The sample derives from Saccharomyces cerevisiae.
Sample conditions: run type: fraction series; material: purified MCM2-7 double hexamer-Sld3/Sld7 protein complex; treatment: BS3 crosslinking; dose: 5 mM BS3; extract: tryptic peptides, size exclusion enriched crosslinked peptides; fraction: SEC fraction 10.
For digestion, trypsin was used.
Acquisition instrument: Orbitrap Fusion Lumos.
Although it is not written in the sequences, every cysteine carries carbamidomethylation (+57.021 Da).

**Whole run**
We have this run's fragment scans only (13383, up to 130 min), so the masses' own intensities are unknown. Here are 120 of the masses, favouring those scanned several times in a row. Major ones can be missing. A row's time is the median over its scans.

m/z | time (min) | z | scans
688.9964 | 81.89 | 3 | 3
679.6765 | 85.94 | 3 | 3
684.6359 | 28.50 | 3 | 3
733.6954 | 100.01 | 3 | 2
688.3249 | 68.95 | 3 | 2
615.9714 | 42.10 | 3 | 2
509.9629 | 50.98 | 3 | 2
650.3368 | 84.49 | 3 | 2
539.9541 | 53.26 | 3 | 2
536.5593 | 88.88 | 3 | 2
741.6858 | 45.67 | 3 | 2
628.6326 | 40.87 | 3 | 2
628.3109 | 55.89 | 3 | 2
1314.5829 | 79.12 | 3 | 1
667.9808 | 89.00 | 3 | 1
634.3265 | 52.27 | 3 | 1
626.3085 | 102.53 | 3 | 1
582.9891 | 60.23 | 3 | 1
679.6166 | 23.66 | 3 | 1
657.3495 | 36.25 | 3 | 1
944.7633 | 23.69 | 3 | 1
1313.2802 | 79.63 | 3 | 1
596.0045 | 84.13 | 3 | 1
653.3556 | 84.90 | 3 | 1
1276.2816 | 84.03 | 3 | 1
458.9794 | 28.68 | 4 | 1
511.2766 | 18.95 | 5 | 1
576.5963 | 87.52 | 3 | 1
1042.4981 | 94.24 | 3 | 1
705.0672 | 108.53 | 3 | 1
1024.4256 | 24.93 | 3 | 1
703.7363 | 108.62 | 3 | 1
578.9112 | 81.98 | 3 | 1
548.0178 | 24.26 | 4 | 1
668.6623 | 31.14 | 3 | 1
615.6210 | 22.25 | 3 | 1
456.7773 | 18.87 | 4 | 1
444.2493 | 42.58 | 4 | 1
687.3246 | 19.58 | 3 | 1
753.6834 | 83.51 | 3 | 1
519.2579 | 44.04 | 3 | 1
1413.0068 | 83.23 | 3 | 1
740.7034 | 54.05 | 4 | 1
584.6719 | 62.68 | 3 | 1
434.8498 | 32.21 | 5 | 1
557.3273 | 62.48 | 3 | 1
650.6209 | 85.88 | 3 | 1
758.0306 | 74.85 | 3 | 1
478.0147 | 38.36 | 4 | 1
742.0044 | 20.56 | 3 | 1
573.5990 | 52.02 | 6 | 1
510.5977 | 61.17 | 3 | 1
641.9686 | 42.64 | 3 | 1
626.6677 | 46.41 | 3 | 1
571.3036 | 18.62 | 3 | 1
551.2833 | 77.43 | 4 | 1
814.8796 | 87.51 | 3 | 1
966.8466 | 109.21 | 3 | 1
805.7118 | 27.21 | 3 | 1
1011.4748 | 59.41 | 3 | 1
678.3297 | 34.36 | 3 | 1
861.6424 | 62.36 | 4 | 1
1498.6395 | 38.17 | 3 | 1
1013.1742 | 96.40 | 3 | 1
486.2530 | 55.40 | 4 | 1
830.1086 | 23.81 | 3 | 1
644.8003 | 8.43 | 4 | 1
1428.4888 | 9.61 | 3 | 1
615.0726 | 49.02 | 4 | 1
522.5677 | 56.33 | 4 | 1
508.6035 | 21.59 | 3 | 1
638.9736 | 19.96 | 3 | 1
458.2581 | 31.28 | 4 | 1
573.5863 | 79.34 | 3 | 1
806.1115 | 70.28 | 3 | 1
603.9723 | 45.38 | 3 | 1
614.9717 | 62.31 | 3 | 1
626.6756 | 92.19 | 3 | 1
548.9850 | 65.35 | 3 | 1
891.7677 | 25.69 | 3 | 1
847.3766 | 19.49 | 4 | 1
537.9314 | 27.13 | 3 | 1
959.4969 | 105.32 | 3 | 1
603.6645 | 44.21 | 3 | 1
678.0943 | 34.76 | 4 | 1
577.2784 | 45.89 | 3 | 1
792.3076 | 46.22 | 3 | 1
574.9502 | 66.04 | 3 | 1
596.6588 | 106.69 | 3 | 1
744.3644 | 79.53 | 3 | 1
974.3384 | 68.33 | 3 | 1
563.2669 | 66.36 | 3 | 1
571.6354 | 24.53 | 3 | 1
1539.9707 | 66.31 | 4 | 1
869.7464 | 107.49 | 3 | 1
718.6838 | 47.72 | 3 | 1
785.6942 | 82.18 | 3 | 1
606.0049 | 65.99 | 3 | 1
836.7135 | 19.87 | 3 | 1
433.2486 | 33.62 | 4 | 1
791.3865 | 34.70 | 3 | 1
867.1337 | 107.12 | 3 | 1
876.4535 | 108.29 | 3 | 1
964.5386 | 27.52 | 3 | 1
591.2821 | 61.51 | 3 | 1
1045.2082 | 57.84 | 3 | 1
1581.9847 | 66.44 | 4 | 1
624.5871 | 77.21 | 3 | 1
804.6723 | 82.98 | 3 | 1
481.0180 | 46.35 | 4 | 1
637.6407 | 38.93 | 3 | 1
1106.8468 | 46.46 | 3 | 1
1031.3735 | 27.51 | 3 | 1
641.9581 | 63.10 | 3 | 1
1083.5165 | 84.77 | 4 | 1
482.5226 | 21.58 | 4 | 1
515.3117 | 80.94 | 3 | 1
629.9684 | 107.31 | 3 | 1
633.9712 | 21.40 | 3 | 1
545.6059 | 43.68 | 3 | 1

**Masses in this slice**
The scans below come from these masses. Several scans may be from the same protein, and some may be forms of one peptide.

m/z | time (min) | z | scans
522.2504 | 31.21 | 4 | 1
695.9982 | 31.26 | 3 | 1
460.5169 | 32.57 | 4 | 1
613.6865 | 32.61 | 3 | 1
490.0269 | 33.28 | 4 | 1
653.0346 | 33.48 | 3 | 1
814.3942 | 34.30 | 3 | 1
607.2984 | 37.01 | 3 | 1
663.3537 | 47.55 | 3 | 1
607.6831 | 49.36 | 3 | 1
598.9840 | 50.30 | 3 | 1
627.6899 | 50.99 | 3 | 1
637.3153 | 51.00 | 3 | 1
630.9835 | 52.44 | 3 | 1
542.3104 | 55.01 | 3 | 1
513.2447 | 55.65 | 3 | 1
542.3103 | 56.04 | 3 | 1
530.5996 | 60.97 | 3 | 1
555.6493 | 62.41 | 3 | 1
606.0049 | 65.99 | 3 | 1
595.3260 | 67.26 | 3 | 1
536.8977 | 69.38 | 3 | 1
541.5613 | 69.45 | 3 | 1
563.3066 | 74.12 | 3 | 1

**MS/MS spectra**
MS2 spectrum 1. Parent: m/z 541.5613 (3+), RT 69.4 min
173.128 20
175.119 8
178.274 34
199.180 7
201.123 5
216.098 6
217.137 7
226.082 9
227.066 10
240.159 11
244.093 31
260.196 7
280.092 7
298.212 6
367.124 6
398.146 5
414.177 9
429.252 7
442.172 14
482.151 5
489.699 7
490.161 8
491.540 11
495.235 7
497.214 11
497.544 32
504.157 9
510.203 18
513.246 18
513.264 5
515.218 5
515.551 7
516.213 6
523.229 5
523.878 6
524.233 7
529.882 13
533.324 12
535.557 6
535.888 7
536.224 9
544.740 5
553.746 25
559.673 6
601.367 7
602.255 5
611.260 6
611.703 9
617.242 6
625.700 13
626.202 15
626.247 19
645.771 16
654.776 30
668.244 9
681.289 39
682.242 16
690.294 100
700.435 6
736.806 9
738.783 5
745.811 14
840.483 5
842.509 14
Peaks accounted for: y2 +IK at 260.20; y10++ at 611.26; y11++ +S at 654.78; y12++ +A at 690.29; b2 +DQ at 244.09; y10-H2O++ at 602.26; y11-H2O++ at 645.77; y12-H2O++ at 681.29; y13-NH3++ at 745.81; b2-H2O at 226.08; b2-NH3 at 227.07; a2 at 216.10; precursor-H2O+++ at 535.56; precursor-NH3+++ at 535.89; precursor-NH3+++ M+1 at 536.22
Sequence: DQASDSMSFNELIK and a calcium ion in place of two protons (+37.947 Da), position not fixed by the fragments (outside chance)
Source protein: DNA replication licensing factor MCM4 (MCM4, P30665), if the peptide is right

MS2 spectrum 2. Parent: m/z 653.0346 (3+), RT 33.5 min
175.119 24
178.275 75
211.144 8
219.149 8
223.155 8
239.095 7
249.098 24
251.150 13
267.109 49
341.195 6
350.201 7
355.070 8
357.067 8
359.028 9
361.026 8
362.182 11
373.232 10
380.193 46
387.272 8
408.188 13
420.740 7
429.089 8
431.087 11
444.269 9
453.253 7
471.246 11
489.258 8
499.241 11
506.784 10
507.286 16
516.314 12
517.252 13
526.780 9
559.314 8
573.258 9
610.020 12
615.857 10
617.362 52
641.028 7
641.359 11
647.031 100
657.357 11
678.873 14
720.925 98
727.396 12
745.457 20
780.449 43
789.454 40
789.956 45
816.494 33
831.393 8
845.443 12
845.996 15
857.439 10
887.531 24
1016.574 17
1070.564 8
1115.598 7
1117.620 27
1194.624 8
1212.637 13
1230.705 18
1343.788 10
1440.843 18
Peaks accounted for: y1 +R at 175.12; y3 +LV at 387.27; y4 +E at 516.31; y5 +T at 617.36; y6 +K at 745.46; y6++ at 373.23; y7 +A at 816.49; y8 +A at 887.53; y8++ at 444.27; y9 +E at 1016.57; y10 +T at 1117.62; y10++ at 559.31; y11 +I at 1230.71; y11++ at 615.86; y12 +I at 1343.79; y13 +P at 1440.84; y13++ at 720.93; y14++ +H at 789.45; y15++ +I at 846.00; y16+++ +H at 610.02; b2 +EH at 267.11; b3 +I at 380.19; b4 +H at 517.25; b6 +PI at 727.40; b7++ +I at 420.74; b9 +TE at 1070.56; b11 +AA at 1212.64; y14-H2O++ at 780.45; b2-H2O at 249.10; b3-H2O at 362.18; b4-H2O at 499.24; b9-H2O++ at 526.78; b11-H2O at 1194.62; a4 at 489.26; precursor-H2O+++ at 647.03; internal PI at 211.14; internal HI-CO at 223.16; internal HI at 251.15; y14++ M+1 at 789.96
Sequence: EHIHPIITEAAKTELVR (secure)
Source protein: DNA replication licensing factor MCM4 (MCM4, P30665)

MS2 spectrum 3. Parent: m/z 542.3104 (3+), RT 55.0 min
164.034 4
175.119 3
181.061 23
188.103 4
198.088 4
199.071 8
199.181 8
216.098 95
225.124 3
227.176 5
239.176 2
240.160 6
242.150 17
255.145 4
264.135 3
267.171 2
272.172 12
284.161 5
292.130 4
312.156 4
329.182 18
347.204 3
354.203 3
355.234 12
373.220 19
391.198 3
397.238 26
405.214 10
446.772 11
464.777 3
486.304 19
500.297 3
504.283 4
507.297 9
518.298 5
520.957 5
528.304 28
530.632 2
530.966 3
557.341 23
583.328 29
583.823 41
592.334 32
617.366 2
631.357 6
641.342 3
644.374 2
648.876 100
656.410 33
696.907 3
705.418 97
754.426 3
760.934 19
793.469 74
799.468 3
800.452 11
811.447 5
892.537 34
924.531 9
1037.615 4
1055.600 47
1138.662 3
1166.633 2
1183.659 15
Peaks accounted for: y1 +R at 175.12; y2 +P at 272.17; y3 +T at 373.22; y4 +I at 486.30; y5 +K[Acetyl] at 656.41; y6 +H at 793.47; y6++ at 397.24; y7 +V at 892.54; y7++ at 446.77; y8 +Y at 1055.60; y8++ at 528.30; y9 +Q at 1183.66; y9++ at 592.33; y10++ +L at 648.88; y11++ +I at 705.42; b2 +SQ at 216.10; b3 +I at 329.18; y2-NH3 at 255.15; y9-NH3 at 1166.63; y9-H2O++ at 583.33; y9-NH3++ at 583.82; y11-NH3++ at 696.91; y12-NH3++ at 760.93; b2-H2O at 198.09; b2-NH3 at 199.07; b3-NH3 at 312.16; a2 at 188.10; internal IL-CO at 199.18; internal IL at 227.18; internal QI at 242.15; internal QY-CO at 264.14; internal QY at 292.13; internal QIL at 355.23; internal QYV at 391.20; internal LQY at 405.21; internal LQYV at 504.28; internal ILQY at 518.30
Sequence: SQILQYVHK[Acetyl]ITPR (probable)
Source protein: DNA replication licensing factor MCM4 (MCM4, P30665)

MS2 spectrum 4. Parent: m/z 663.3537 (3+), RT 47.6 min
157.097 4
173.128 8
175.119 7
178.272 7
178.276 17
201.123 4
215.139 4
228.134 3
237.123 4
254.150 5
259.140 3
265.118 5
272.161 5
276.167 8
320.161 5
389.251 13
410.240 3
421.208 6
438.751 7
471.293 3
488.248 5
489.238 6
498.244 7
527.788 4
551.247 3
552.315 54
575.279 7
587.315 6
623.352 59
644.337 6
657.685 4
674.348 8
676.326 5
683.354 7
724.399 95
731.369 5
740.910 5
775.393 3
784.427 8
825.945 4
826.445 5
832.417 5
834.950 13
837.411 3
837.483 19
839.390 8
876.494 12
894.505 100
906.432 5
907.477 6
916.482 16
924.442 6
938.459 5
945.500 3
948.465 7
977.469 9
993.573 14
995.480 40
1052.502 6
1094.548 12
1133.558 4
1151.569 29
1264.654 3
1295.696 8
Peaks accounted for: y1 +R at 175.12; y2 +T at 276.17; y3 +I at 389.25; y4 +Y at 552.32; y5 +A at 623.35; y6 +T at 724.40; y7 +L at 837.48; y8 +G at 894.51; y9 +V at 993.57; y13 at 1295.70; y15++ +GK at 740.91; y16++ +S at 784.43; y17++ +T at 834.95; y18++ +Y at 916.48; b2 +GV at 157.10; b3 +Y at 320.16; b4 +T at 421.21; b9 at 837.41; b10 +S at 924.44; b11 +A at 995.48; b11++ at 498.24; b12 +V at 1094.55; b13 +G at 1151.57; b14 +L at 1264.65; b15++ +T at 683.35; b19++ at 907.48; y2-NH3 at 259.14; y7-H2O++ at 410.24; y8-H2O at 876.49; y8-H2O++ at 438.75; y17-H2O++ at 825.95; b7-NH3 at 676.33; b10-H2O at 906.43; b11-H2O at 977.47; b11-H2O++ at 489.24; b13-H2O at 1133.56; b15-H2O++ at 674.35; precursor-NH3+++ at 657.69; internal LT at 215.14; internal AVG at 228.13; internal YT-CO at 237.12; internal GLT-H2O at 254.15; internal YT at 265.12; internal GLT at 272.16; y17-H2O++ M+1 at 826.45
Sequence: GVYTSGKGSSAVGLTAYITR (secure)
Source protein: DNA replication licensing factor MCM4 (MCM4, P30665)

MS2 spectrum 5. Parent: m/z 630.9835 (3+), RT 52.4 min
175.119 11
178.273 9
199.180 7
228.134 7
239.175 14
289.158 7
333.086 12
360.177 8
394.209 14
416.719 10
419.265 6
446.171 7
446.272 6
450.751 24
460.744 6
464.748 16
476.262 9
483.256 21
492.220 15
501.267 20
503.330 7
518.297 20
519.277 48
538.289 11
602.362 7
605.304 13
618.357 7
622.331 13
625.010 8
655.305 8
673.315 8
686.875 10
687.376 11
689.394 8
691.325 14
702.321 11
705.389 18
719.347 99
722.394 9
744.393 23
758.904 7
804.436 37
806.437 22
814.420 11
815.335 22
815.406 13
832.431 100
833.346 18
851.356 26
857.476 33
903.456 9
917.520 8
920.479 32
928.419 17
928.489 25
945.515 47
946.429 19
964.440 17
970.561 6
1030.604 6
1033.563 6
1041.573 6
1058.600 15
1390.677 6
Peaks accounted for: y5 at 501.27; y7 +GD at 673.32; y8 +C at 833.35; y9 +L at 946.43; b4 at 492.22; b5 +I at 605.30; b6 +N at 719.35; b6++ at 360.18; b7 +I at 832.43; b7++ at 416.72; b8 +L at 945.52; b9 +L at 1058.60; b12 +CGD at 1390.68; y5-H2O at 483.26; y7-H2O at 655.31; y8-H2O at 815.34; y9-H2O at 928.42; b6-NH3 at 702.32; b7-H2O at 814.42; b7-NH3 at 815.41; b8-NH3 at 928.49; b8-NH3++ at 464.75; b9-NH3 at 1041.57; a7 at 804.44; a8 at 917.52; a9 at 1030.60; internal IN at 228.13; internal CGD at 333.09; internal LCGD at 446.17
Sequence: YRGDINILLCGDPST[Dehydrated]SK (outside chance) or YRGDINILLCGD[Dehydrated]PSTSK (outside chance) or YRGDINILLCGDPSTS[Dehydrated]K (outside chance) or YRGDINILLCGDPS[Dehydrated]TSK (outside chance)
The doubt is over which residue is modified.
Source protein: DNA replication licensing factor MCM4 (MCM4, P30665)

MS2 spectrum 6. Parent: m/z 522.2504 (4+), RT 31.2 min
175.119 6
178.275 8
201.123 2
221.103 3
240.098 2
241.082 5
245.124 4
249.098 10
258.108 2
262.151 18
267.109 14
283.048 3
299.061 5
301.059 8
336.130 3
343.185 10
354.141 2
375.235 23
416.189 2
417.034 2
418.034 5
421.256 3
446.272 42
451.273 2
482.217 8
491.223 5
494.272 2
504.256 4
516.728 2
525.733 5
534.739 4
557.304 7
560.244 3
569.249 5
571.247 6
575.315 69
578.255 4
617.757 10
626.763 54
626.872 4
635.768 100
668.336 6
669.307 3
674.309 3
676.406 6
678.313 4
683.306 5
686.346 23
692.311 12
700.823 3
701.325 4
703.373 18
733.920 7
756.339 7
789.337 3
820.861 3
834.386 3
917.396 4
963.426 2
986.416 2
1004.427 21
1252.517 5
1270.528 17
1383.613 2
Peaks accounted for: y1 +R at 175.12; y2 +S at 262.15; y3 +L at 375.24; y4 +A at 446.27; y5 +E at 575.32; y6 +Q at 703.37; b2 +EH at 267.11; b3 +S at 354.14; b8++ at 491.22; b9++ +S at 534.74; b10++ +S at 578.26; b11 +D at 1270.53; b11++ at 635.77; b12 +I at 1383.61; b12++ at 692.31; b13++ +Q at 756.34; b14++ +E at 820.86; y2-NH3 at 245.12; y5-H2O at 557.30; y6-NH3 at 686.35; y6-H2O++ at 343.19; b2-H2O at 249.10; b3-H2O at 336.13; b7-H2O at 834.39; b8-H2O at 963.43; b8-H2O++ at 482.22; b9-H2O++ at 525.73; b10-H2O++ at 569.25; b11-H2O at 1252.52; b11-H2O++ at 626.76; b12-H2O++ at 683.31; internal LS at 201.12; internal QE-H2O at 240.10; internal QE at 258.11
Sequence: EHSQDRVESSDIQEALSR (secure)
Source protein: DNA replication licensing factor MCM4 (MCM4, P30665)

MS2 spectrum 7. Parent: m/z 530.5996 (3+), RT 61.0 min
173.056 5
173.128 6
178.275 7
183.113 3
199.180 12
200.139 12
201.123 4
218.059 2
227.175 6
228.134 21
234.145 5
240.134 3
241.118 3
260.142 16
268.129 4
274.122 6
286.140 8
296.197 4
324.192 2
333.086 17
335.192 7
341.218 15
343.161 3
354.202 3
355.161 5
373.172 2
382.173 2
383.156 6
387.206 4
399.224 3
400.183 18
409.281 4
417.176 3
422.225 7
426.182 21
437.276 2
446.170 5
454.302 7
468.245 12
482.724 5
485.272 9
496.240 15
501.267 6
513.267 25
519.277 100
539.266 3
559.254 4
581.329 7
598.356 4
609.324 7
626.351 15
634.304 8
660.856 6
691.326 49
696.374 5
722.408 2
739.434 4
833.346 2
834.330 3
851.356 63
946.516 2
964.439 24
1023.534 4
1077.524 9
Peaks accounted for: y2 +SK at 234.15; y3 +T at 335.19; y4 +S at 422.23; y5 +P at 519.28; y5++ at 260.14; y6 +D at 634.30; y7 +G at 691.33; y8 +C at 851.36; y8++ at 426.18; y9 +L at 964.44; y9++ at 482.72; y10 +L at 1077.52; y10++ at 539.27; b2 +GD at 173.06; b3 +I at 286.14; b4 +N at 400.18; b5 +I at 513.27; b6 +L at 626.35; b7 +L at 739.43; y5-H2O at 501.27; y8-H2O at 833.35; y8-NH3 at 834.33; y8-H2O++ at 417.18; b3-H2O at 268.13; b4-H2O at 382.17; b4-NH3 at 383.16; b5-NH3 at 496.24; b6-NH3 at 609.32; b7-NH3 at 722.41; a5 at 485.27; a6 at 598.36; internal IL-CO at 199.18; internal IN-CO at 200.14; internal CG at 218.06; internal IL at 227.18; internal IN at 228.13; internal LC at 274.12; internal CGD at 333.09; internal INI at 341.22; internal DIN at 343.16; internal PSTS at 373.17; internal LLC at 387.21; internal LCGD at 446.17; internal INIL at 454.30
Sequence: GDINILLCGDPSTSK (secure)
Source protein: DNA replication licensing factor MCM4 (MCM4, P30665)

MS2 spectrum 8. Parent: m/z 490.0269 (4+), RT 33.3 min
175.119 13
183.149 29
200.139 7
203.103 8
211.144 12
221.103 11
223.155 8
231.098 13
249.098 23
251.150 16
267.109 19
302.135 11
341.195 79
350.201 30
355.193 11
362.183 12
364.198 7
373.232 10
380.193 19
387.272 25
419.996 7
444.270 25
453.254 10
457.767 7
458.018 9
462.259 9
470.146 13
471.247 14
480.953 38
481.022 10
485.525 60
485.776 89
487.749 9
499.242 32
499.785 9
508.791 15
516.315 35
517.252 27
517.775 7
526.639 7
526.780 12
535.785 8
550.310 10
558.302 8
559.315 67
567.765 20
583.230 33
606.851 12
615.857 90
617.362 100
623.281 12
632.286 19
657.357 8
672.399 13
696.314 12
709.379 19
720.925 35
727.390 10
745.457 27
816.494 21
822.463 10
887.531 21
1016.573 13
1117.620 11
Same neutral mass as scan 2, in a different charge state and at about the same time. Recurring here: scan 2's y7, y8, y8++, y9, y10, y10++, y11++ and y13++.
Peaks accounted for: y1 +R at 175.12; y3 +LV at 387.27; y4 +E at 516.32; y5 +T at 617.36; y6 +K at 745.46; y6++ at 373.23; y7 +A at 816.49; y8 +A at 887.53; y8++ at 444.27; y9 +E at 1016.57; y9++ at 508.79; y10 +T at 1117.62; y10++ at 559.32; y11++ +I at 615.86; y12++ +I at 672.40; y13++ +P at 720.93; y13+++ at 480.95; y14+++ +H at 526.64; y16++++ +HI at 457.77; b2 +EH at 267.11; b3 +I at 380.19; b4 +H at 517.25; b6 +PI at 727.39; b6++ at 364.20; b9++ +ITE at 535.79; y9-H2O++ at 499.79; y10-H2O++ at 550.31; y11-H2O++ at 606.85; b2-H2O at 249.10; b3-H2O at 362.18; b4-H2O at 499.24; b6-H2O at 709.38; b6-H2O++ at 355.19; b7-H2O at 822.46; b8-H2O++ at 462.26; b9-H2O++ at 526.78; precursor-H2O++++ at 485.53; precursor-NH3++++ at 485.78; internal PI-CO at 183.15; internal AK at 200.14; internal TE-CO at 203.10; internal PI at 211.14; internal HI-CO at 223.16; internal TE at 231.10; internal HI at 251.15; internal TEA at 302.14; y16++++ M+1 at 458.02
Sequence: EHIHPIITEAAKTELVR (secure)
Source protein: DNA replication licensing factor MCM4 (MCM4, P30665)

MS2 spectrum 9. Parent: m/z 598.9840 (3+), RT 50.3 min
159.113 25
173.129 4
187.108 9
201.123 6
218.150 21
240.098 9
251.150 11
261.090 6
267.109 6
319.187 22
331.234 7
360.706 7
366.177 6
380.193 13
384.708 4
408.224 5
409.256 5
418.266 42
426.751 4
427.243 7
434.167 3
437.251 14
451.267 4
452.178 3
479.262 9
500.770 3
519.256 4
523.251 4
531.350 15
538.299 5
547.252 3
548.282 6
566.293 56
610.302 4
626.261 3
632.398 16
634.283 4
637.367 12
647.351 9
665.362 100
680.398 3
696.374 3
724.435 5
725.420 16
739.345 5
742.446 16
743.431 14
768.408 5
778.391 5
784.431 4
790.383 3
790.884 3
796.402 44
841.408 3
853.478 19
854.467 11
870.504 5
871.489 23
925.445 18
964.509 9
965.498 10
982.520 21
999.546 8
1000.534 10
Peaks accounted for: y2 +AK at 218.15; y3 +I at 331.23; y4 +S at 418.27; y5 +I at 531.35; y7 +QT[Dehydrated] at 742.45; y8 +Q at 870.50; y9 +E at 999.55; y15++ at 854.47; b2 +SV at 187.11; b4 +LH at 437.25; b5 +E at 566.29; b6 +V at 665.36; b7 +M at 796.40; b8 +E at 925.45; y2-NH3 at 201.12; y7-H2O at 724.44; y7-NH3 at 725.42; y8-NH3 at 853.48; y8-H2O++ at 426.75; y8-NH3++ at 427.24; y9-NH3 at 982.52; b5-H2O at 548.28; b6-H2O at 647.35; b7-H2O at 778.39; a2 at 159.11; a4 at 409.26; a5 at 538.30; a6 at 637.37; a7 at 768.41; internal LH at 251.15; internal ME at 261.09; internal HE at 267.11; internal HEV at 366.18; internal LHE at 380.19; internal VLHE at 479.26
Sequence: SVLHEVMEQQT[Dehydrated]ISIAK (uncertain)
Source protein: DNA replication licensing factor MCM4 (MCM4, P30665), if the peptide is right

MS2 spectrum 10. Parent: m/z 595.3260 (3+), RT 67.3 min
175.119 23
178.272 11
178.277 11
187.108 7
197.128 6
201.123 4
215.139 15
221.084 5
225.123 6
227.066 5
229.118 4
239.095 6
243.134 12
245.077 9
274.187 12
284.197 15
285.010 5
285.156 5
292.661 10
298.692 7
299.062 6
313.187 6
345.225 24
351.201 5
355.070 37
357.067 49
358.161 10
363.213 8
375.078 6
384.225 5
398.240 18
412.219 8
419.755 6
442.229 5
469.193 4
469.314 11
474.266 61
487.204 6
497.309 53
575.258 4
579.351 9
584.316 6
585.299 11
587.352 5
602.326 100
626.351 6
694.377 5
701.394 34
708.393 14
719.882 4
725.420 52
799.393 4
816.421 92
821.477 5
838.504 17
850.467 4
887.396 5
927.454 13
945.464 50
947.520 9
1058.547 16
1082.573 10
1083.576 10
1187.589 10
Peaks accounted for: y1 +R at 175.12; y2 +V at 274.19; y3 +A at 345.23; y4 +E at 474.27; y5 +Q at 602.33; y6 +V at 701.39; y6++ at 351.20; y7 +D at 816.42; y8 +E at 945.46; y9 +L at 1058.55; y10 +E at 1187.59; b2 +[Acetyl]-LK at 284.20; b3 +N at 398.24; b4 +V at 497.31; b5++ +V at 298.69; b6 +E at 725.42; b6++ at 363.21; b7 +L at 838.50; b7++ at 419.76; b9 +ED at 1082.57; b12++ +VQE at 719.88; y5-H2O at 584.32; y5-NH3 at 585.30; y5-H2O++ at 292.66; y7-NH3 at 799.39; y8-H2O at 927.45; b5-NH3 at 579.35; b6-NH3 at 708.39; b7-NH3 at 821.48; a4 at 469.31; internal VE-CO at 201.12; internal EL-CO at 215.14; internal EL-H2O at 225.12; internal ED-H2O at 227.07; internal VE at 229.12; internal EL at 243.13; internal ED at 245.08; internal NVV at 313.19; internal LED at 358.16; internal NVVE at 442.23; internal ELED at 487.20; b9 M+1 at 1083.58
Sequence: [Acetyl]-LKNVVELEDVQEAVR with an M+1 precursor (uncertain) or LK[Acetyl]NVVELEDVQEAVR with an M+1 precursor (outside chance)
The doubt is over which residue is modified.
Source protein: DNA replication licensing factor MCM4 (MCM4, P30665)

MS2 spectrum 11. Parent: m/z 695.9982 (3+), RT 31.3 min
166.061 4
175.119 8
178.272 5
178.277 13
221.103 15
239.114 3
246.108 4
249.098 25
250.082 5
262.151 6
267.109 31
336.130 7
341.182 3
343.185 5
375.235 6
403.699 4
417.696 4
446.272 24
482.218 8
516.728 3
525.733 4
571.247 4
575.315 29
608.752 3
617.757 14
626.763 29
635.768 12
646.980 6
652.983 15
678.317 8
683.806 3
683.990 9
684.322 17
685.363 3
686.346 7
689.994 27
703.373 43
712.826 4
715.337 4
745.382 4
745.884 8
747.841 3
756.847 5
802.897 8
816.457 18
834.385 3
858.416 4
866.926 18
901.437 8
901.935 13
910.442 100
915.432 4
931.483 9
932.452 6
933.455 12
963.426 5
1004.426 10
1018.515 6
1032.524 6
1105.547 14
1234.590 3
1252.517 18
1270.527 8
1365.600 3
Same neutral mass as scan 6, at another charge and at about the same time. Shared peaks include scan 6's b11, b11++, y1, y2, y3, y4, y5 and y6.
Peaks accounted for: y1 +R at 175.12; y2 +S at 262.15; y3 +L at 375.24; y4 +A at 446.27; y5 +E at 575.32; y6 +Q at 703.37; y7 +I at 816.46; y8 +D at 931.48; y9 +S at 1018.52; y10 +S at 1105.55; y11 +E at 1234.59; y13++ +RV at 745.38; y14++ +D at 802.90; y15++ +Q at 866.93; y16++ +S at 910.44; y17+++ +H at 652.98; b2 +EH at 267.11; b11 at 1270.53; b11++ at 635.77; y6-H2O at 685.36; y6-NH3 at 686.35; y6-H2O++ at 343.19; y15-NH3++ at 858.42; y16-H2O++ at 901.44; y16-NH3++ at 901.94; b2-H2O at 249.10; b3-H2O at 336.13; b7-H2O at 834.39; b7-H2O++ at 417.70; b8-H2O at 963.43; b8-H2O++ at 482.22; b9-H2O++ at 525.73; b11-H2O at 1252.52; b11-H2O++ at 626.76; b12-H2O at 1365.60; a2 at 239.11; precursor-H2O+++ at 689.99; y13++ M+1 at 745.88
Sequence: EHSQDRVESSDIQEALSR (secure)
Source protein: DNA replication licensing factor MCM4 (MCM4, P30665)

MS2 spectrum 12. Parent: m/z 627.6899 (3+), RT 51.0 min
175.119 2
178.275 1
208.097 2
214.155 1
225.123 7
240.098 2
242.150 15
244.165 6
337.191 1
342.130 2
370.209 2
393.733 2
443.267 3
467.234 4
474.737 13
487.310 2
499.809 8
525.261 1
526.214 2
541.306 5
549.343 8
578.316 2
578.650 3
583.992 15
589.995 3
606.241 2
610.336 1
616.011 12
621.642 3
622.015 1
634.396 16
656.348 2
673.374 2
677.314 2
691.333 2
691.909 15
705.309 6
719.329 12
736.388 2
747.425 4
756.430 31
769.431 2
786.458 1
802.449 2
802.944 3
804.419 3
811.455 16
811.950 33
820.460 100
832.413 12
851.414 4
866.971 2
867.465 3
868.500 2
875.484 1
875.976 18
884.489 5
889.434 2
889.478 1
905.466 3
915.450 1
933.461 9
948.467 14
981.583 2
Peaks accounted for: y1 +R at 175.12; y4 +GVR at 487.31; y6 +GE at 673.37; y6++ at 337.19; y7 +L at 786.46; y7++ at 393.73; y8++ +V at 443.27; y9++ +I at 499.81; y10++ +V at 549.34; y11++ +K[Acetyl] at 634.40; y12++ +D at 691.91; y13++ +E at 756.43; y14++ +Q at 820.46; y15++ +Q at 884.49; y15+++ at 590.00; b2 +LQ at 242.15; b3 +Q at 370.21; y6-NH3 at 656.35; y7-NH3 at 769.43; y8-NH3 at 868.50; y9-NH3 at 981.58; y13-H2O++ at 747.43; y14-H2O++ at 811.46; y14-NH3++ at 811.95; y15-H2O++ at 875.48; y15-NH3++ at 875.98; b2-NH3 at 225.12; a2 at 214.16; precursor-NH3+++ at 622.02
Sequence: LQQEDK[Acetyl]VIVLGEGVRR (probable)
Source protein: DNA replication licensing factor MCM4 (MCM4, P30665)

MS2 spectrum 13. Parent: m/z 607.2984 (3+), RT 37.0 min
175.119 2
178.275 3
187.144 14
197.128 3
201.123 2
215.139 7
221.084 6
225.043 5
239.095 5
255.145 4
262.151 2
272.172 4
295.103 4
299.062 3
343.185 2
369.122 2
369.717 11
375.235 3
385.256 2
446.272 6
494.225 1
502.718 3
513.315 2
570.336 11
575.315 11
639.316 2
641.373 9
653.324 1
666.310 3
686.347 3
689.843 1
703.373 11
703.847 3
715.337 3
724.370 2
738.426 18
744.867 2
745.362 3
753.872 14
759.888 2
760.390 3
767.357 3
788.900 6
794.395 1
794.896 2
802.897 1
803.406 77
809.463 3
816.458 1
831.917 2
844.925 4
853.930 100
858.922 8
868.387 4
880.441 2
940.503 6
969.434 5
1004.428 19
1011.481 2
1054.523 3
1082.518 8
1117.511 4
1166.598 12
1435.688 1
Relative to scan 6, this peptide measures about 266.10 Da lighter. The peaks in common include scan 6's y1, y2, y3, y4, y5 and y6. Moved by the same mass, divided by the ion's charge: scan 6's b11 to 1004.43 (b9 here), b11++ to 502.72 (b9++ here), b12 to 1117.51 (b10 here).
Peaks accounted for: y1 +R at 175.12; y2 +S at 262.15; y3 +L at 375.24; y4 +A at 446.27; y5 +E at 575.32; y6 +Q at 703.37; y7 +I at 816.46; y14++ at 802.90; b6 at 715.34; b9 +SSD at 1004.43; b9++ at 502.72; b10 +I at 1117.51; y6-NH3 at 686.35; y6-H2O++ at 343.19
Sequence: SQDRVESSDIQEALSR (secure)
Source protein: DNA replication licensing factor MCM4 (MCM4, P30665)

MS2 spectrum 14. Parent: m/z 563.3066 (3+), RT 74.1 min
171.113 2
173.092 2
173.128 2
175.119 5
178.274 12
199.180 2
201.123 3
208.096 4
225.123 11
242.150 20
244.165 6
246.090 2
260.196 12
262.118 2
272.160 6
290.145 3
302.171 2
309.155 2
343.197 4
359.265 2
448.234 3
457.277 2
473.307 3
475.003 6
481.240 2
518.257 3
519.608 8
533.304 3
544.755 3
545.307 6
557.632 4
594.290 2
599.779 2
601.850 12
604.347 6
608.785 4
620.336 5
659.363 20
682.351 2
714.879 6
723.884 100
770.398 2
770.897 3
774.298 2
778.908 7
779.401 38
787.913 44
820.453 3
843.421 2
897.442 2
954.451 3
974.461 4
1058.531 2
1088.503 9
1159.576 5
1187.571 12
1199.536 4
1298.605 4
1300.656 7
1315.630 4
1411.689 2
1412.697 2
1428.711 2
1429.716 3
Peaks accounted for: y2 +LK at 260.20; y3 +V at 359.27; y4 +N at 473.31; y5 +M at 604.35; y9++ at 545.31; y10++ +L at 601.85; y11++ +D at 659.36; y12++ +E at 723.88; y13++ +Q at 787.91; b2 +LQ at 242.15; b12 at 1428.71; y12-H2O++ at 714.88; y13-H2O++ at 778.91; y13-NH3++ at 779.40; b2-NH3 at 225.12; b8-NH3 at 954.45; b12-NH3 at 1411.69; a3 at 343.20; precursor-NH3+++ at 557.63; internal LS-CO at 173.13; internal LS at 201.12; internal MN at 246.09; b12-NH3 M+1 at 1412.70; b12 M+1 at 1429.72
Sequence: LQEDLSREIMNVLK (secure)
Source protein: DNA replication licensing factor MCM4 (MCM4, P30665)

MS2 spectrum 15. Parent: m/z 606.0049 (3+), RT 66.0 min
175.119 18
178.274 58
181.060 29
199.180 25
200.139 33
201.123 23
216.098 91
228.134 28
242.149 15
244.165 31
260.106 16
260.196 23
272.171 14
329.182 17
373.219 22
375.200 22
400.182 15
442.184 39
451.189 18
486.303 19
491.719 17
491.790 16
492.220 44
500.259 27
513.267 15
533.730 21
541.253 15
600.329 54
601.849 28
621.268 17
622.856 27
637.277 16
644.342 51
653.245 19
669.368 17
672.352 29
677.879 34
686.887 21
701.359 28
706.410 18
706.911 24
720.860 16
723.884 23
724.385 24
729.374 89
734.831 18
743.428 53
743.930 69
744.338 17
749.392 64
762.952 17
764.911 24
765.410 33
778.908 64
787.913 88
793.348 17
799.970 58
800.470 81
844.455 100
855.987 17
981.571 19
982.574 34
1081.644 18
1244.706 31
Against scan 14, this peptide measures about 128.09 Da heavier. Shared peaks include that scan's y2, y10++, y12++ and y13++.
Peaks accounted for: y2 +LK at 260.20; y10++ at 601.85; y12++ +ED at 723.88; y13++ +Q at 787.91; y14++ +L at 844.46; b11++ at 672.35; b12++ +N at 729.37; b13++ +V at 778.91; b12-NH3++ at 720.86; precursor-NH3+++ at 600.33; y12++ M+1 at 724.39
Sequence: KLQEDLSREIMNVLK (secure)
Source protein: DNA replication licensing factor MCM4 (MCM4, P30665)

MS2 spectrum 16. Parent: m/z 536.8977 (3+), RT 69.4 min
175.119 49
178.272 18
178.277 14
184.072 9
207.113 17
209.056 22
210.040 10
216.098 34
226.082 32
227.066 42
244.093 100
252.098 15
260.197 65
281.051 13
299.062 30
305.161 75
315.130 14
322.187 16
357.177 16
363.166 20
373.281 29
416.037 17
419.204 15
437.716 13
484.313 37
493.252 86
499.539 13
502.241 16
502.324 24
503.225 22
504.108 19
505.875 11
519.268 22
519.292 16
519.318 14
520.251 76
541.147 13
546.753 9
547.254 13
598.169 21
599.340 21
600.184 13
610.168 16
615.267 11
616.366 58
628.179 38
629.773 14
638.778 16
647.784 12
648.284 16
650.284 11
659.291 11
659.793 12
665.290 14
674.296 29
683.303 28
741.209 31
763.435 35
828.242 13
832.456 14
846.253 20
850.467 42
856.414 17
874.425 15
Peaks accounted for: y2 +IK at 260.20; y3 +L at 373.28; y4 +E at 502.32; y5 +N at 616.37; y6 +F at 763.44; y7 +S at 850.47; y11++ at 647.78; y12++ +A at 683.30; b2 +DQ at 244.09; b3 +A at 315.13; b5 +SD[Cation:Al] at 541.15; b6 +S at 628.18; b8 +MS at 846.25; y4-H2O at 484.31; y5-NH3 at 599.34; y7-H2O at 832.46; y11-H2O++ at 638.78; y12-H2O++ at 674.30; b2-H2O at 226.08; b2-NH3 at 227.07; b6-H2O at 610.17; b7-H2O at 741.21; b8-H2O at 828.24; a2 at 216.10; a6 at 600.18; internal NEL at 357.18; y11++ M+1 at 648.28
Sequence: DQASDSMSFNELIK and an aluminium ion in place of three protons (+23.958 Da), position not fixed by the fragments (probable)
Source protein: DNA replication licensing factor MCM4 (MCM4, P30665)

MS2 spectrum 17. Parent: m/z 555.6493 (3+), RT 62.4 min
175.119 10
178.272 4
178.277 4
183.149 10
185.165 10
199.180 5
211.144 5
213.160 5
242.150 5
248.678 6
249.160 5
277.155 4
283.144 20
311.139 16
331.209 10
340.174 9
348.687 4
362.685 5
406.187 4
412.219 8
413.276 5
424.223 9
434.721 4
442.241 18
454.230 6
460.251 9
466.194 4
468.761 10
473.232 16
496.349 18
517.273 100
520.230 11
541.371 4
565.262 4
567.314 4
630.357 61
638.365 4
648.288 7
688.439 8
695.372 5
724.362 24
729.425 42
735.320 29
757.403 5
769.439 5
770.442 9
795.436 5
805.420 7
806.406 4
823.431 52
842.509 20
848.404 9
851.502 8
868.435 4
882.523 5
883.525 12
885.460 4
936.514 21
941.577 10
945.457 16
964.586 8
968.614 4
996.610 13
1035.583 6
Peaks accounted for: y1 +R at 175.12; y3 +GV at 331.21; y4 +E at 460.25; y5 +G at 517.27; y6 +L at 630.36; y7 +V at 729.43; y8 +I at 842.51; y9 +V at 941.58; b2 +LQ at 242.15; b6 at 724.36; b6++ at 362.69; b7 +V at 823.43; b7++ at 412.22; b8 +I at 936.51; b8++ at 468.76; b9 +V at 1035.58; y4-H2O at 442.24; b7-H2O at 805.42; b7-NH3 at 806.41; a7 at 795.44; internal VI-CO at 185.17; internal VI at 213.16; internal ED[Dehydrated]KV at 454.23
Sequence: LQQED[Dehydrated]KVIVLGEGVR (uncertain) or LQQE[Dehydrated]DKVIVLGEGVR (outside chance)
The doubt is over which residue is modified.
Source protein: DNA replication licensing factor MCM4 (MCM4, P30665)

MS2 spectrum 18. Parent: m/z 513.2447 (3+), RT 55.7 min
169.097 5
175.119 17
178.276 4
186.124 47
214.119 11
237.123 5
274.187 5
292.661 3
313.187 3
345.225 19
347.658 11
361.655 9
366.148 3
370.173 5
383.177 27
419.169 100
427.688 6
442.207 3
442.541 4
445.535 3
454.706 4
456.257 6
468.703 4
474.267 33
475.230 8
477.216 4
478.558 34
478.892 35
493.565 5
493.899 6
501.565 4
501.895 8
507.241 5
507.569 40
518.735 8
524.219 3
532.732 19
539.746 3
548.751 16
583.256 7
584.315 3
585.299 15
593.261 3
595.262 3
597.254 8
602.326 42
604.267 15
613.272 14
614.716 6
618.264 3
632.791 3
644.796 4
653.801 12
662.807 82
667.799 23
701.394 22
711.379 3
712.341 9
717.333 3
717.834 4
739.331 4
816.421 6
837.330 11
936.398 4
Peaks accounted for: y1 +R at 175.12; y2 +V at 274.19; y3 +A at 345.23; y4 +E at 474.27; y5 +Q at 602.33; y6 +V at 701.39; y7 +D at 816.42; y10++ +E[Cation:Ca]LE at 613.27; y11++ +V at 662.81; y11+++ at 442.21; y12++ +V at 712.34; y12+++ at 475.23; b2 +NV at 214.12; b3 +V at 313.19; b5 +E[Cation:Ca]L at 593.26; b7 +ED at 837.33; b8 +V at 936.40; y4-H2O at 456.26; y5-H2O at 584.32; y5-NH3 at 585.30; y5-H2O++ at 292.66; y10-H2O++ at 604.27; y11-H2O++ at 653.80; a2 at 186.12; precursor-H2O+++ at 507.24; precursor-NH3+++ at 507.57; y11+++ M+1 at 442.54
Sequence: NVVELEDVQEAVR + a calcium ion in place of two protons (+37.947 Da) (site open) (probable)
Source protein: DNA replication licensing factor MCM4 (MCM4, P30665)

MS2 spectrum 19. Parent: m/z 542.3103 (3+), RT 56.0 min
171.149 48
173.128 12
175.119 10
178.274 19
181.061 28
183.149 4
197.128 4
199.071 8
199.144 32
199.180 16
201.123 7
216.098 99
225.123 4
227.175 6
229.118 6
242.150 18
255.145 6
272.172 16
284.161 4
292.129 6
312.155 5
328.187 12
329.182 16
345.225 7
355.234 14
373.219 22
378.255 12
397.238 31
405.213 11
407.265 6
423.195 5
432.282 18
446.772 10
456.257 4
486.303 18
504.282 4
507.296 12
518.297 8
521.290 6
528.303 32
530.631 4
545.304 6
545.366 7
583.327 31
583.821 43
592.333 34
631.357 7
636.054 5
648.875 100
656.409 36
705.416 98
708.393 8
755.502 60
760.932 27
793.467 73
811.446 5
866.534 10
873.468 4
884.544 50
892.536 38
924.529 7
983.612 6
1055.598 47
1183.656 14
Same precursor as scan 3. The peaks in common include scan 3's y7, y7++, y8, y8++, y9, y9++, y10++ and y11++.
Peaks accounted for: y1 +R at 175.12; y2 +P at 272.17; y3 +T at 373.22; y4 +I at 486.30; y5 +K[Acetyl] at 656.41; y6 +H at 793.47; y6++ at 397.24; y7 +V at 892.54; y7++ at 446.77; y8 +Y at 1055.60; y8++ at 528.30; y9 +Q at 1183.66; y9++ at 592.33; y10++ +L at 648.88; y11++ +I at 705.42; b2 +SQ at 216.10; b3 +I at 329.18; y2-NH3 at 255.15; y9-H2O++ at 583.33; y9-NH3++ at 583.82; y12-NH3++ at 760.93; b2-NH3 at 199.07; b3-NH3 at 312.16; internal IL-CO at 199.18; internal IL at 227.18; internal QI at 242.15; internal QY at 292.13; internal QIL at 355.23; internal LQY at 405.21; internal LQYV at 504.28; internal ILQY at 518.30
Sequence: SQILQYVHK[Acetyl]ITPR (probable)
Source protein: DNA replication licensing factor MCM4 (MCM4, P30665)

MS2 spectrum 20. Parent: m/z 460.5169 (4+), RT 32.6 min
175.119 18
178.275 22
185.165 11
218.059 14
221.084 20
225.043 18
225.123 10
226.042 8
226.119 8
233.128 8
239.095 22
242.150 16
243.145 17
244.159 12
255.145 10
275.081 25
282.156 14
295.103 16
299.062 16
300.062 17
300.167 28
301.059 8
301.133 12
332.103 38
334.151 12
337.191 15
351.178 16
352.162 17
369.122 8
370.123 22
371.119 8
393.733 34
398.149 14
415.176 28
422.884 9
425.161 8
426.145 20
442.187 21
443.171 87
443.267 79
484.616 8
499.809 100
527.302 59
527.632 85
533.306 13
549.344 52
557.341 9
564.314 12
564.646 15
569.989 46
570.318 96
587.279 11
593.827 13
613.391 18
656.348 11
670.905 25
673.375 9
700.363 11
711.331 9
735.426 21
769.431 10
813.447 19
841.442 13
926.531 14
Relative to scan 12, the neutral mass is about 42.01 Da lighter. Shared peaks include that scan's b2, y1, y6, y6++, y7++, y8++, y9++ and y10++. Shifted by that mass, divided by the ion's charge: scan 12's y11++ to 613.39, y12++ to 670.91, y13++ to 735.43.
Peaks accounted for: y1 +R at 175.12; y4++ +GVR at 244.16; y6 +GE at 673.38; y6++ at 337.19; y7++ +L at 393.73; y8++ +V at 443.27; y9++ +I at 499.81; y10++ +V at 549.34; y11++ +K at 613.39; y12++ +D at 670.91; y13++ +E at 735.43; y14+++ +Q at 533.31; b2 +LQ at 242.15; b7 at 841.44; b9++ +IV at 527.30; y5-NH3++ at 300.17; y6-NH3 at 656.35; y7-NH3 at 769.43; b2-NH3 at 225.12; a7 at 813.45
Sequence: LQQEDKVIVLGEGVRR (secure)
Source protein: DNA replication licensing factor MCM4 (MCM4, P30665)

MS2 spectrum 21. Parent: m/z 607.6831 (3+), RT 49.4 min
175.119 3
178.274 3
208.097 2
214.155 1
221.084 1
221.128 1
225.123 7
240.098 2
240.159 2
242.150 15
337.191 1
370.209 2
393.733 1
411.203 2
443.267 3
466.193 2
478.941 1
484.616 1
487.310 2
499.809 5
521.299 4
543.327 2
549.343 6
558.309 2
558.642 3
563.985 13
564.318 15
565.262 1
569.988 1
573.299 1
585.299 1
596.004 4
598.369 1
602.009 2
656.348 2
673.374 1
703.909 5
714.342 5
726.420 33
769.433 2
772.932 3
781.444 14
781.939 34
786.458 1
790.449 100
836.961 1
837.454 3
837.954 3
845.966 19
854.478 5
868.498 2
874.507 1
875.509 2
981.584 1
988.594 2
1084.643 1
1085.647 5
Relative to scan 20, the neutral mass is about 18.01 Da lighter. Recurring here: scan 20's b2, y1, y6, y6++, y7++, y8++, y9++ and y10++. Shifted by that mass, divided by the ion's charge: that scan's y13++ to 726.42.
Peaks accounted for: y1 +R at 175.12; y4 +GVR at 487.31; y6 +GE at 673.37; y6++ at 337.19; y7 +L at 786.46; y7++ at 393.73; y8++ +V at 443.27; y9++ +I at 499.81; y10++ +V at 549.34; y13++ +ED[Dehydrated]K at 726.42; y13+++ at 484.62; y14++ +Q at 790.45; y15++ +Q at 854.48; y15+++ at 569.99; b2 +LQ at 242.15; b3 +Q at 370.21; y6-NH3 at 656.35; y7-NH3 at 769.43; y8-NH3 at 868.50; y9-NH3 at 981.58; y14-H2O++ at 781.44; y14-NH3++ at 781.94; y15-NH3++ at 845.97; b2-NH3 at 225.12; a2 at 214.16; precursor-NH3+++ at 602.01
Sequence: LQQED[Dehydrated]KVIVLGEGVRR (uncertain) or LQQE[Dehydrated]DKVIVLGEGVRR (outside chance)
The doubt is over which residue is modified.
Source protein: DNA replication licensing factor MCM4 (MCM4, P30665)

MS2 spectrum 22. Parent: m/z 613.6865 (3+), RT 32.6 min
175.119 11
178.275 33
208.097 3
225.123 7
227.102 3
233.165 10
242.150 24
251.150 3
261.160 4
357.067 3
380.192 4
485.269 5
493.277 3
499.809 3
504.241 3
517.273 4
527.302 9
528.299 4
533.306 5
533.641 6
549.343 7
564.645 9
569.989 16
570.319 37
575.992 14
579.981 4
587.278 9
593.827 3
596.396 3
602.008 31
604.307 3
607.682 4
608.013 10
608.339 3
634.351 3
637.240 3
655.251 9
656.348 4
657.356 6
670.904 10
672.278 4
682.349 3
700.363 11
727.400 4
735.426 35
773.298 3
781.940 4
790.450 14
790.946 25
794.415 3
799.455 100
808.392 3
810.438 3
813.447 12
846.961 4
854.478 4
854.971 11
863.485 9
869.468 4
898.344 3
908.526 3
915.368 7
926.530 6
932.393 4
The same neutral mass as scan 20, at another charge and at about the same time. Recurring here: that scan's b2, b9++, y1, y9++, y10++, y12++, y13++ and y14+++.
Peaks accounted for: y1 +R at 175.12; y9++ at 499.81; y10++ +V at 549.34; y12++ +DK at 670.90; y13++ +E at 735.43; y14++ +Q at 799.46; y14+++ at 533.31; y15++ +Q at 863.49; y15+++ at 575.99; b2 +LQ at 242.15; b9++ at 527.30; y6-NH3 at 656.35; y14-H2O++ at 790.45; y14-NH3++ at 790.95; y15-H2O++ at 854.48; y15-NH3++ at 854.97; b2-NH3 at 225.12; precursor-H2O+++ at 607.68; precursor-NH3+++ at 608.01; y14+++ M+1 at 533.64
Sequence: LQQEDKVIVLGEGVRR (secure)
Source protein: DNA replication licensing factor MCM4 (MCM4, P30665)

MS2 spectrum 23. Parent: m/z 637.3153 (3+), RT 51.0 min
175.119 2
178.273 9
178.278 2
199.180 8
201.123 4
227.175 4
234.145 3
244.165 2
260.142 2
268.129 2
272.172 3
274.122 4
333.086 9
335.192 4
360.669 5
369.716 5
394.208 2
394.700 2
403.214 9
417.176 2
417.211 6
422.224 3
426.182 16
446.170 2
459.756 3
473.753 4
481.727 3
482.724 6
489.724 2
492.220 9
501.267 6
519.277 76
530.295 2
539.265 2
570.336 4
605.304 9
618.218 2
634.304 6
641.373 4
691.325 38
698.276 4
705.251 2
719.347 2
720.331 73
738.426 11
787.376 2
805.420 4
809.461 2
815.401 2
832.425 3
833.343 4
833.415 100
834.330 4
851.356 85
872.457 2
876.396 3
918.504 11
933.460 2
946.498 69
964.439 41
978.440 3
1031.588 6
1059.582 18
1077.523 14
Against scan 7, the neutral mass is about 320.15 Da heavier. Shared peaks include that scan's y6, y7, y8, y8++, y9, y9++, y10 and y10++. Moved by the same mass: that scan's b4 to 720.33 (b6 here), b5 to 833.42 (b7 here), b6 to 946.50 (b8 here), b7 to 1059.58 (b9 here).
Peaks accounted for: y2 +SK at 234.15; y3 +T at 335.19; y4 +S at 422.22; y5 +P at 519.28; y5++ at 260.14; y6 +D at 634.30; y7 +G at 691.33; y8 +C at 851.36; y8++ at 426.18; y9 +L at 964.44; y9++ at 482.72; y10 +L at 1077.52; y10++ at 539.27; b4 at 492.22; b5 +I at 605.30; b6 +N[Deamidated] at 720.33; b6++ at 360.67; b7 +I at 833.42; b7++ at 417.21; b8 +L at 946.50; b8++ at 473.75; b9 +L at 1059.58; b9++ at 530.30; y5-H2O at 501.27; y8-H2O at 833.34; y8-NH3 at 834.33; y8-H2O++ at 417.18; y15-NH3++ at 787.38; b7-H2O at 815.40; a7 at 805.42; a8 at 918.50; a9 at 1031.59; internal IL-CO at 199.18; internal IL at 227.18; internal LC at 274.12; internal CGD at 333.09; internal LCGD at 446.17
Sequence: YRGDIN[Deamidated]ILLCGDPSTSK (secure)
Source protein: DNA replication licensing factor MCM4 (MCM4, P30665)

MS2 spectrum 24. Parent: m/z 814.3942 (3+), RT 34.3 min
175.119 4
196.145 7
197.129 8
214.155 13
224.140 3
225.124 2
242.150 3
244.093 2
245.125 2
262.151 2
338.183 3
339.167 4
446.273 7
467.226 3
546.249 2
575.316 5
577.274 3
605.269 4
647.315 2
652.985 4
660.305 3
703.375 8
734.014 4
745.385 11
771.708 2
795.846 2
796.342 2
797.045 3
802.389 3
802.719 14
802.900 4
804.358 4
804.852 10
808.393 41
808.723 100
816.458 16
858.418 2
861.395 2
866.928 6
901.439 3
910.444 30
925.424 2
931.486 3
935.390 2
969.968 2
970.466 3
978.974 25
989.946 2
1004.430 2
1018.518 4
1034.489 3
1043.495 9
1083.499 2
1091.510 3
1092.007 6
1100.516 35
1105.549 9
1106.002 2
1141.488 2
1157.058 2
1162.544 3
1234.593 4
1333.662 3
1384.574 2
Compared with scan 11, this peptide measures about 355.19 Da heavier. Shared peaks include that scan's y8, y9, y10, y11, y13++, y14++, y15++ and y16++.
Peaks accounted for: y1 +R at 175.12; y2 +S at 262.15; y4 +AL at 446.27; y5 +E at 575.32; y6 +Q at 703.38; y7 +I at 816.46; y8 +D at 931.49; y9 +S at 1018.52; y10 +S at 1105.55; y11 +E at 1234.59; y12 +V at 1333.66; y13++ +R at 745.39; y14++ +D at 802.90; y15++ +Q at 866.93; y16++ +S at 910.44; y17++ +H at 978.97; y18++ +E at 1043.50; y19++ +N at 1100.52; y19+++ at 734.01; y20++ +I at 1157.06; y20+++ at 771.71; b2 +QI at 242.15; y2-NH3 at 245.13; y15-NH3++ at 858.42; y16-H2O++ at 901.44; y17-H2O++ at 969.97; y17-NH3++ at 970.47; y18-H2O++ at 1034.49; y19-H2O++ at 1091.51; y19-NH3++ at 1092.01; b2-H2O at 224.14; b2-NH3 at 225.12; b3-H2O at 338.18; b3-NH3 at 339.17; b4-H2O at 467.23; b5-NH3 at 605.27; b8-NH3 at 935.39; b9-NH3++ at 546.25; b11-NH3++ at 660.31; b14-H2O++ at 804.36; b14-NH3++ at 804.85; b15-NH3++ at 861.40; b16-NH3++ at 925.42; b17-NH3++ at 989.95; a2 at 214.16; precursor-H2O+++ at 808.39; precursor-NH3+++ at 808.72; internal NE at 244.09
Sequence: QINEHSQDRVESSDIQEALSR (secure)
Source protein: DNA replication licensing factor MCM4 (MCM4, P30665)

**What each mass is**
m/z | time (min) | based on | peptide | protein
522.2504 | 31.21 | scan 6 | EHSQDRVESSDIQEALSR | MCM4
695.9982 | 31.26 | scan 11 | EHSQDRVESSDIQEALSR | MCM4
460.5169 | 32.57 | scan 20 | LQQEDKVIVLGEGVRR | MCM4
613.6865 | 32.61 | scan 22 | LQQEDKVIVLGEGVRR | MCM4
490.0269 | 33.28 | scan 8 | EHIHPIITEAAKTELVR | MCM4
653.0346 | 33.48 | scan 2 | EHIHPIITEAAKTELVR | MCM4
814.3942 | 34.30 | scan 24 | QINEHSQDRVESSDIQEALSR | MCM4
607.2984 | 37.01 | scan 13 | SQDRVESSDIQEALSR | MCM4
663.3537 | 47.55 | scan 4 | GVYTSGKGSSAVGLTAYITR | MCM4
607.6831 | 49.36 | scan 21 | LQQED[Dehydrated]KVIVLGEGVRR (site uncertain) | MCM4
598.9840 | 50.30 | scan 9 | SVLHEVMEQQT[Dehydrated]ISIAK (only a guess) | MCM4, if the peptide is right
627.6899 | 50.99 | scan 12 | LQQEDK[Acetyl]VIVLGEGVRR | MCM4
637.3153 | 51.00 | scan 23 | YRGDIN[Deamidated]ILLCGDPSTSK | MCM4
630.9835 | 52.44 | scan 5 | YRGDINILLCGDPST[Dehydrated]SK (site uncertain) | MCM4
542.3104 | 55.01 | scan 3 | SQILQYVHK[Acetyl]ITPR | MCM4
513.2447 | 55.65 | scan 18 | NVVELEDVQEAVR and a calcium ion in place of two protons (+37.947 Da), position not fixed by the fragments | MCM4
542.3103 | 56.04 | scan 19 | SQILQYVHK[Acetyl]ITPR | MCM4
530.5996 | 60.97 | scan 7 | GDINILLCGDPSTSK | MCM4
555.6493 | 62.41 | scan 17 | LQQED[Dehydrated]KVIVLGEGVR (site uncertain) | MCM4
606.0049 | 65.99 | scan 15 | KLQEDLSREIMNVLK | MCM4
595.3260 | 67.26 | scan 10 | [Acetyl]-LKNVVELEDVQEAVR with an M+1 precursor (site uncertain) | MCM4
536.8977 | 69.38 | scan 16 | DQASDSMSFNELIK with an aluminium ion in place of three protons (+23.958 Da) (unlocalised) | MCM4
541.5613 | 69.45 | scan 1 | DQASDSMSFNELIK plus a calcium ion in place of two protons (+37.947 Da), site not determined (only a guess) | MCM4, if the peptide is right
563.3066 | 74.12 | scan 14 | LQEDLSREIMNVLK | MCM4

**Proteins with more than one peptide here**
- Scans 2, 3, 4, 5, 6, 7, 8, 10, 11, 12, 13, 14, 15, 16, 17, 18, 19, 20, 21, 22, 23 and 24: 15 peptides of DNA replication licensing factor MCM4 (MCM4, P30665). These scans cover residues 558-607, 756-772, 813-827 and 860-925 of its 933 residues. Scans 1 and 9 may belong here too.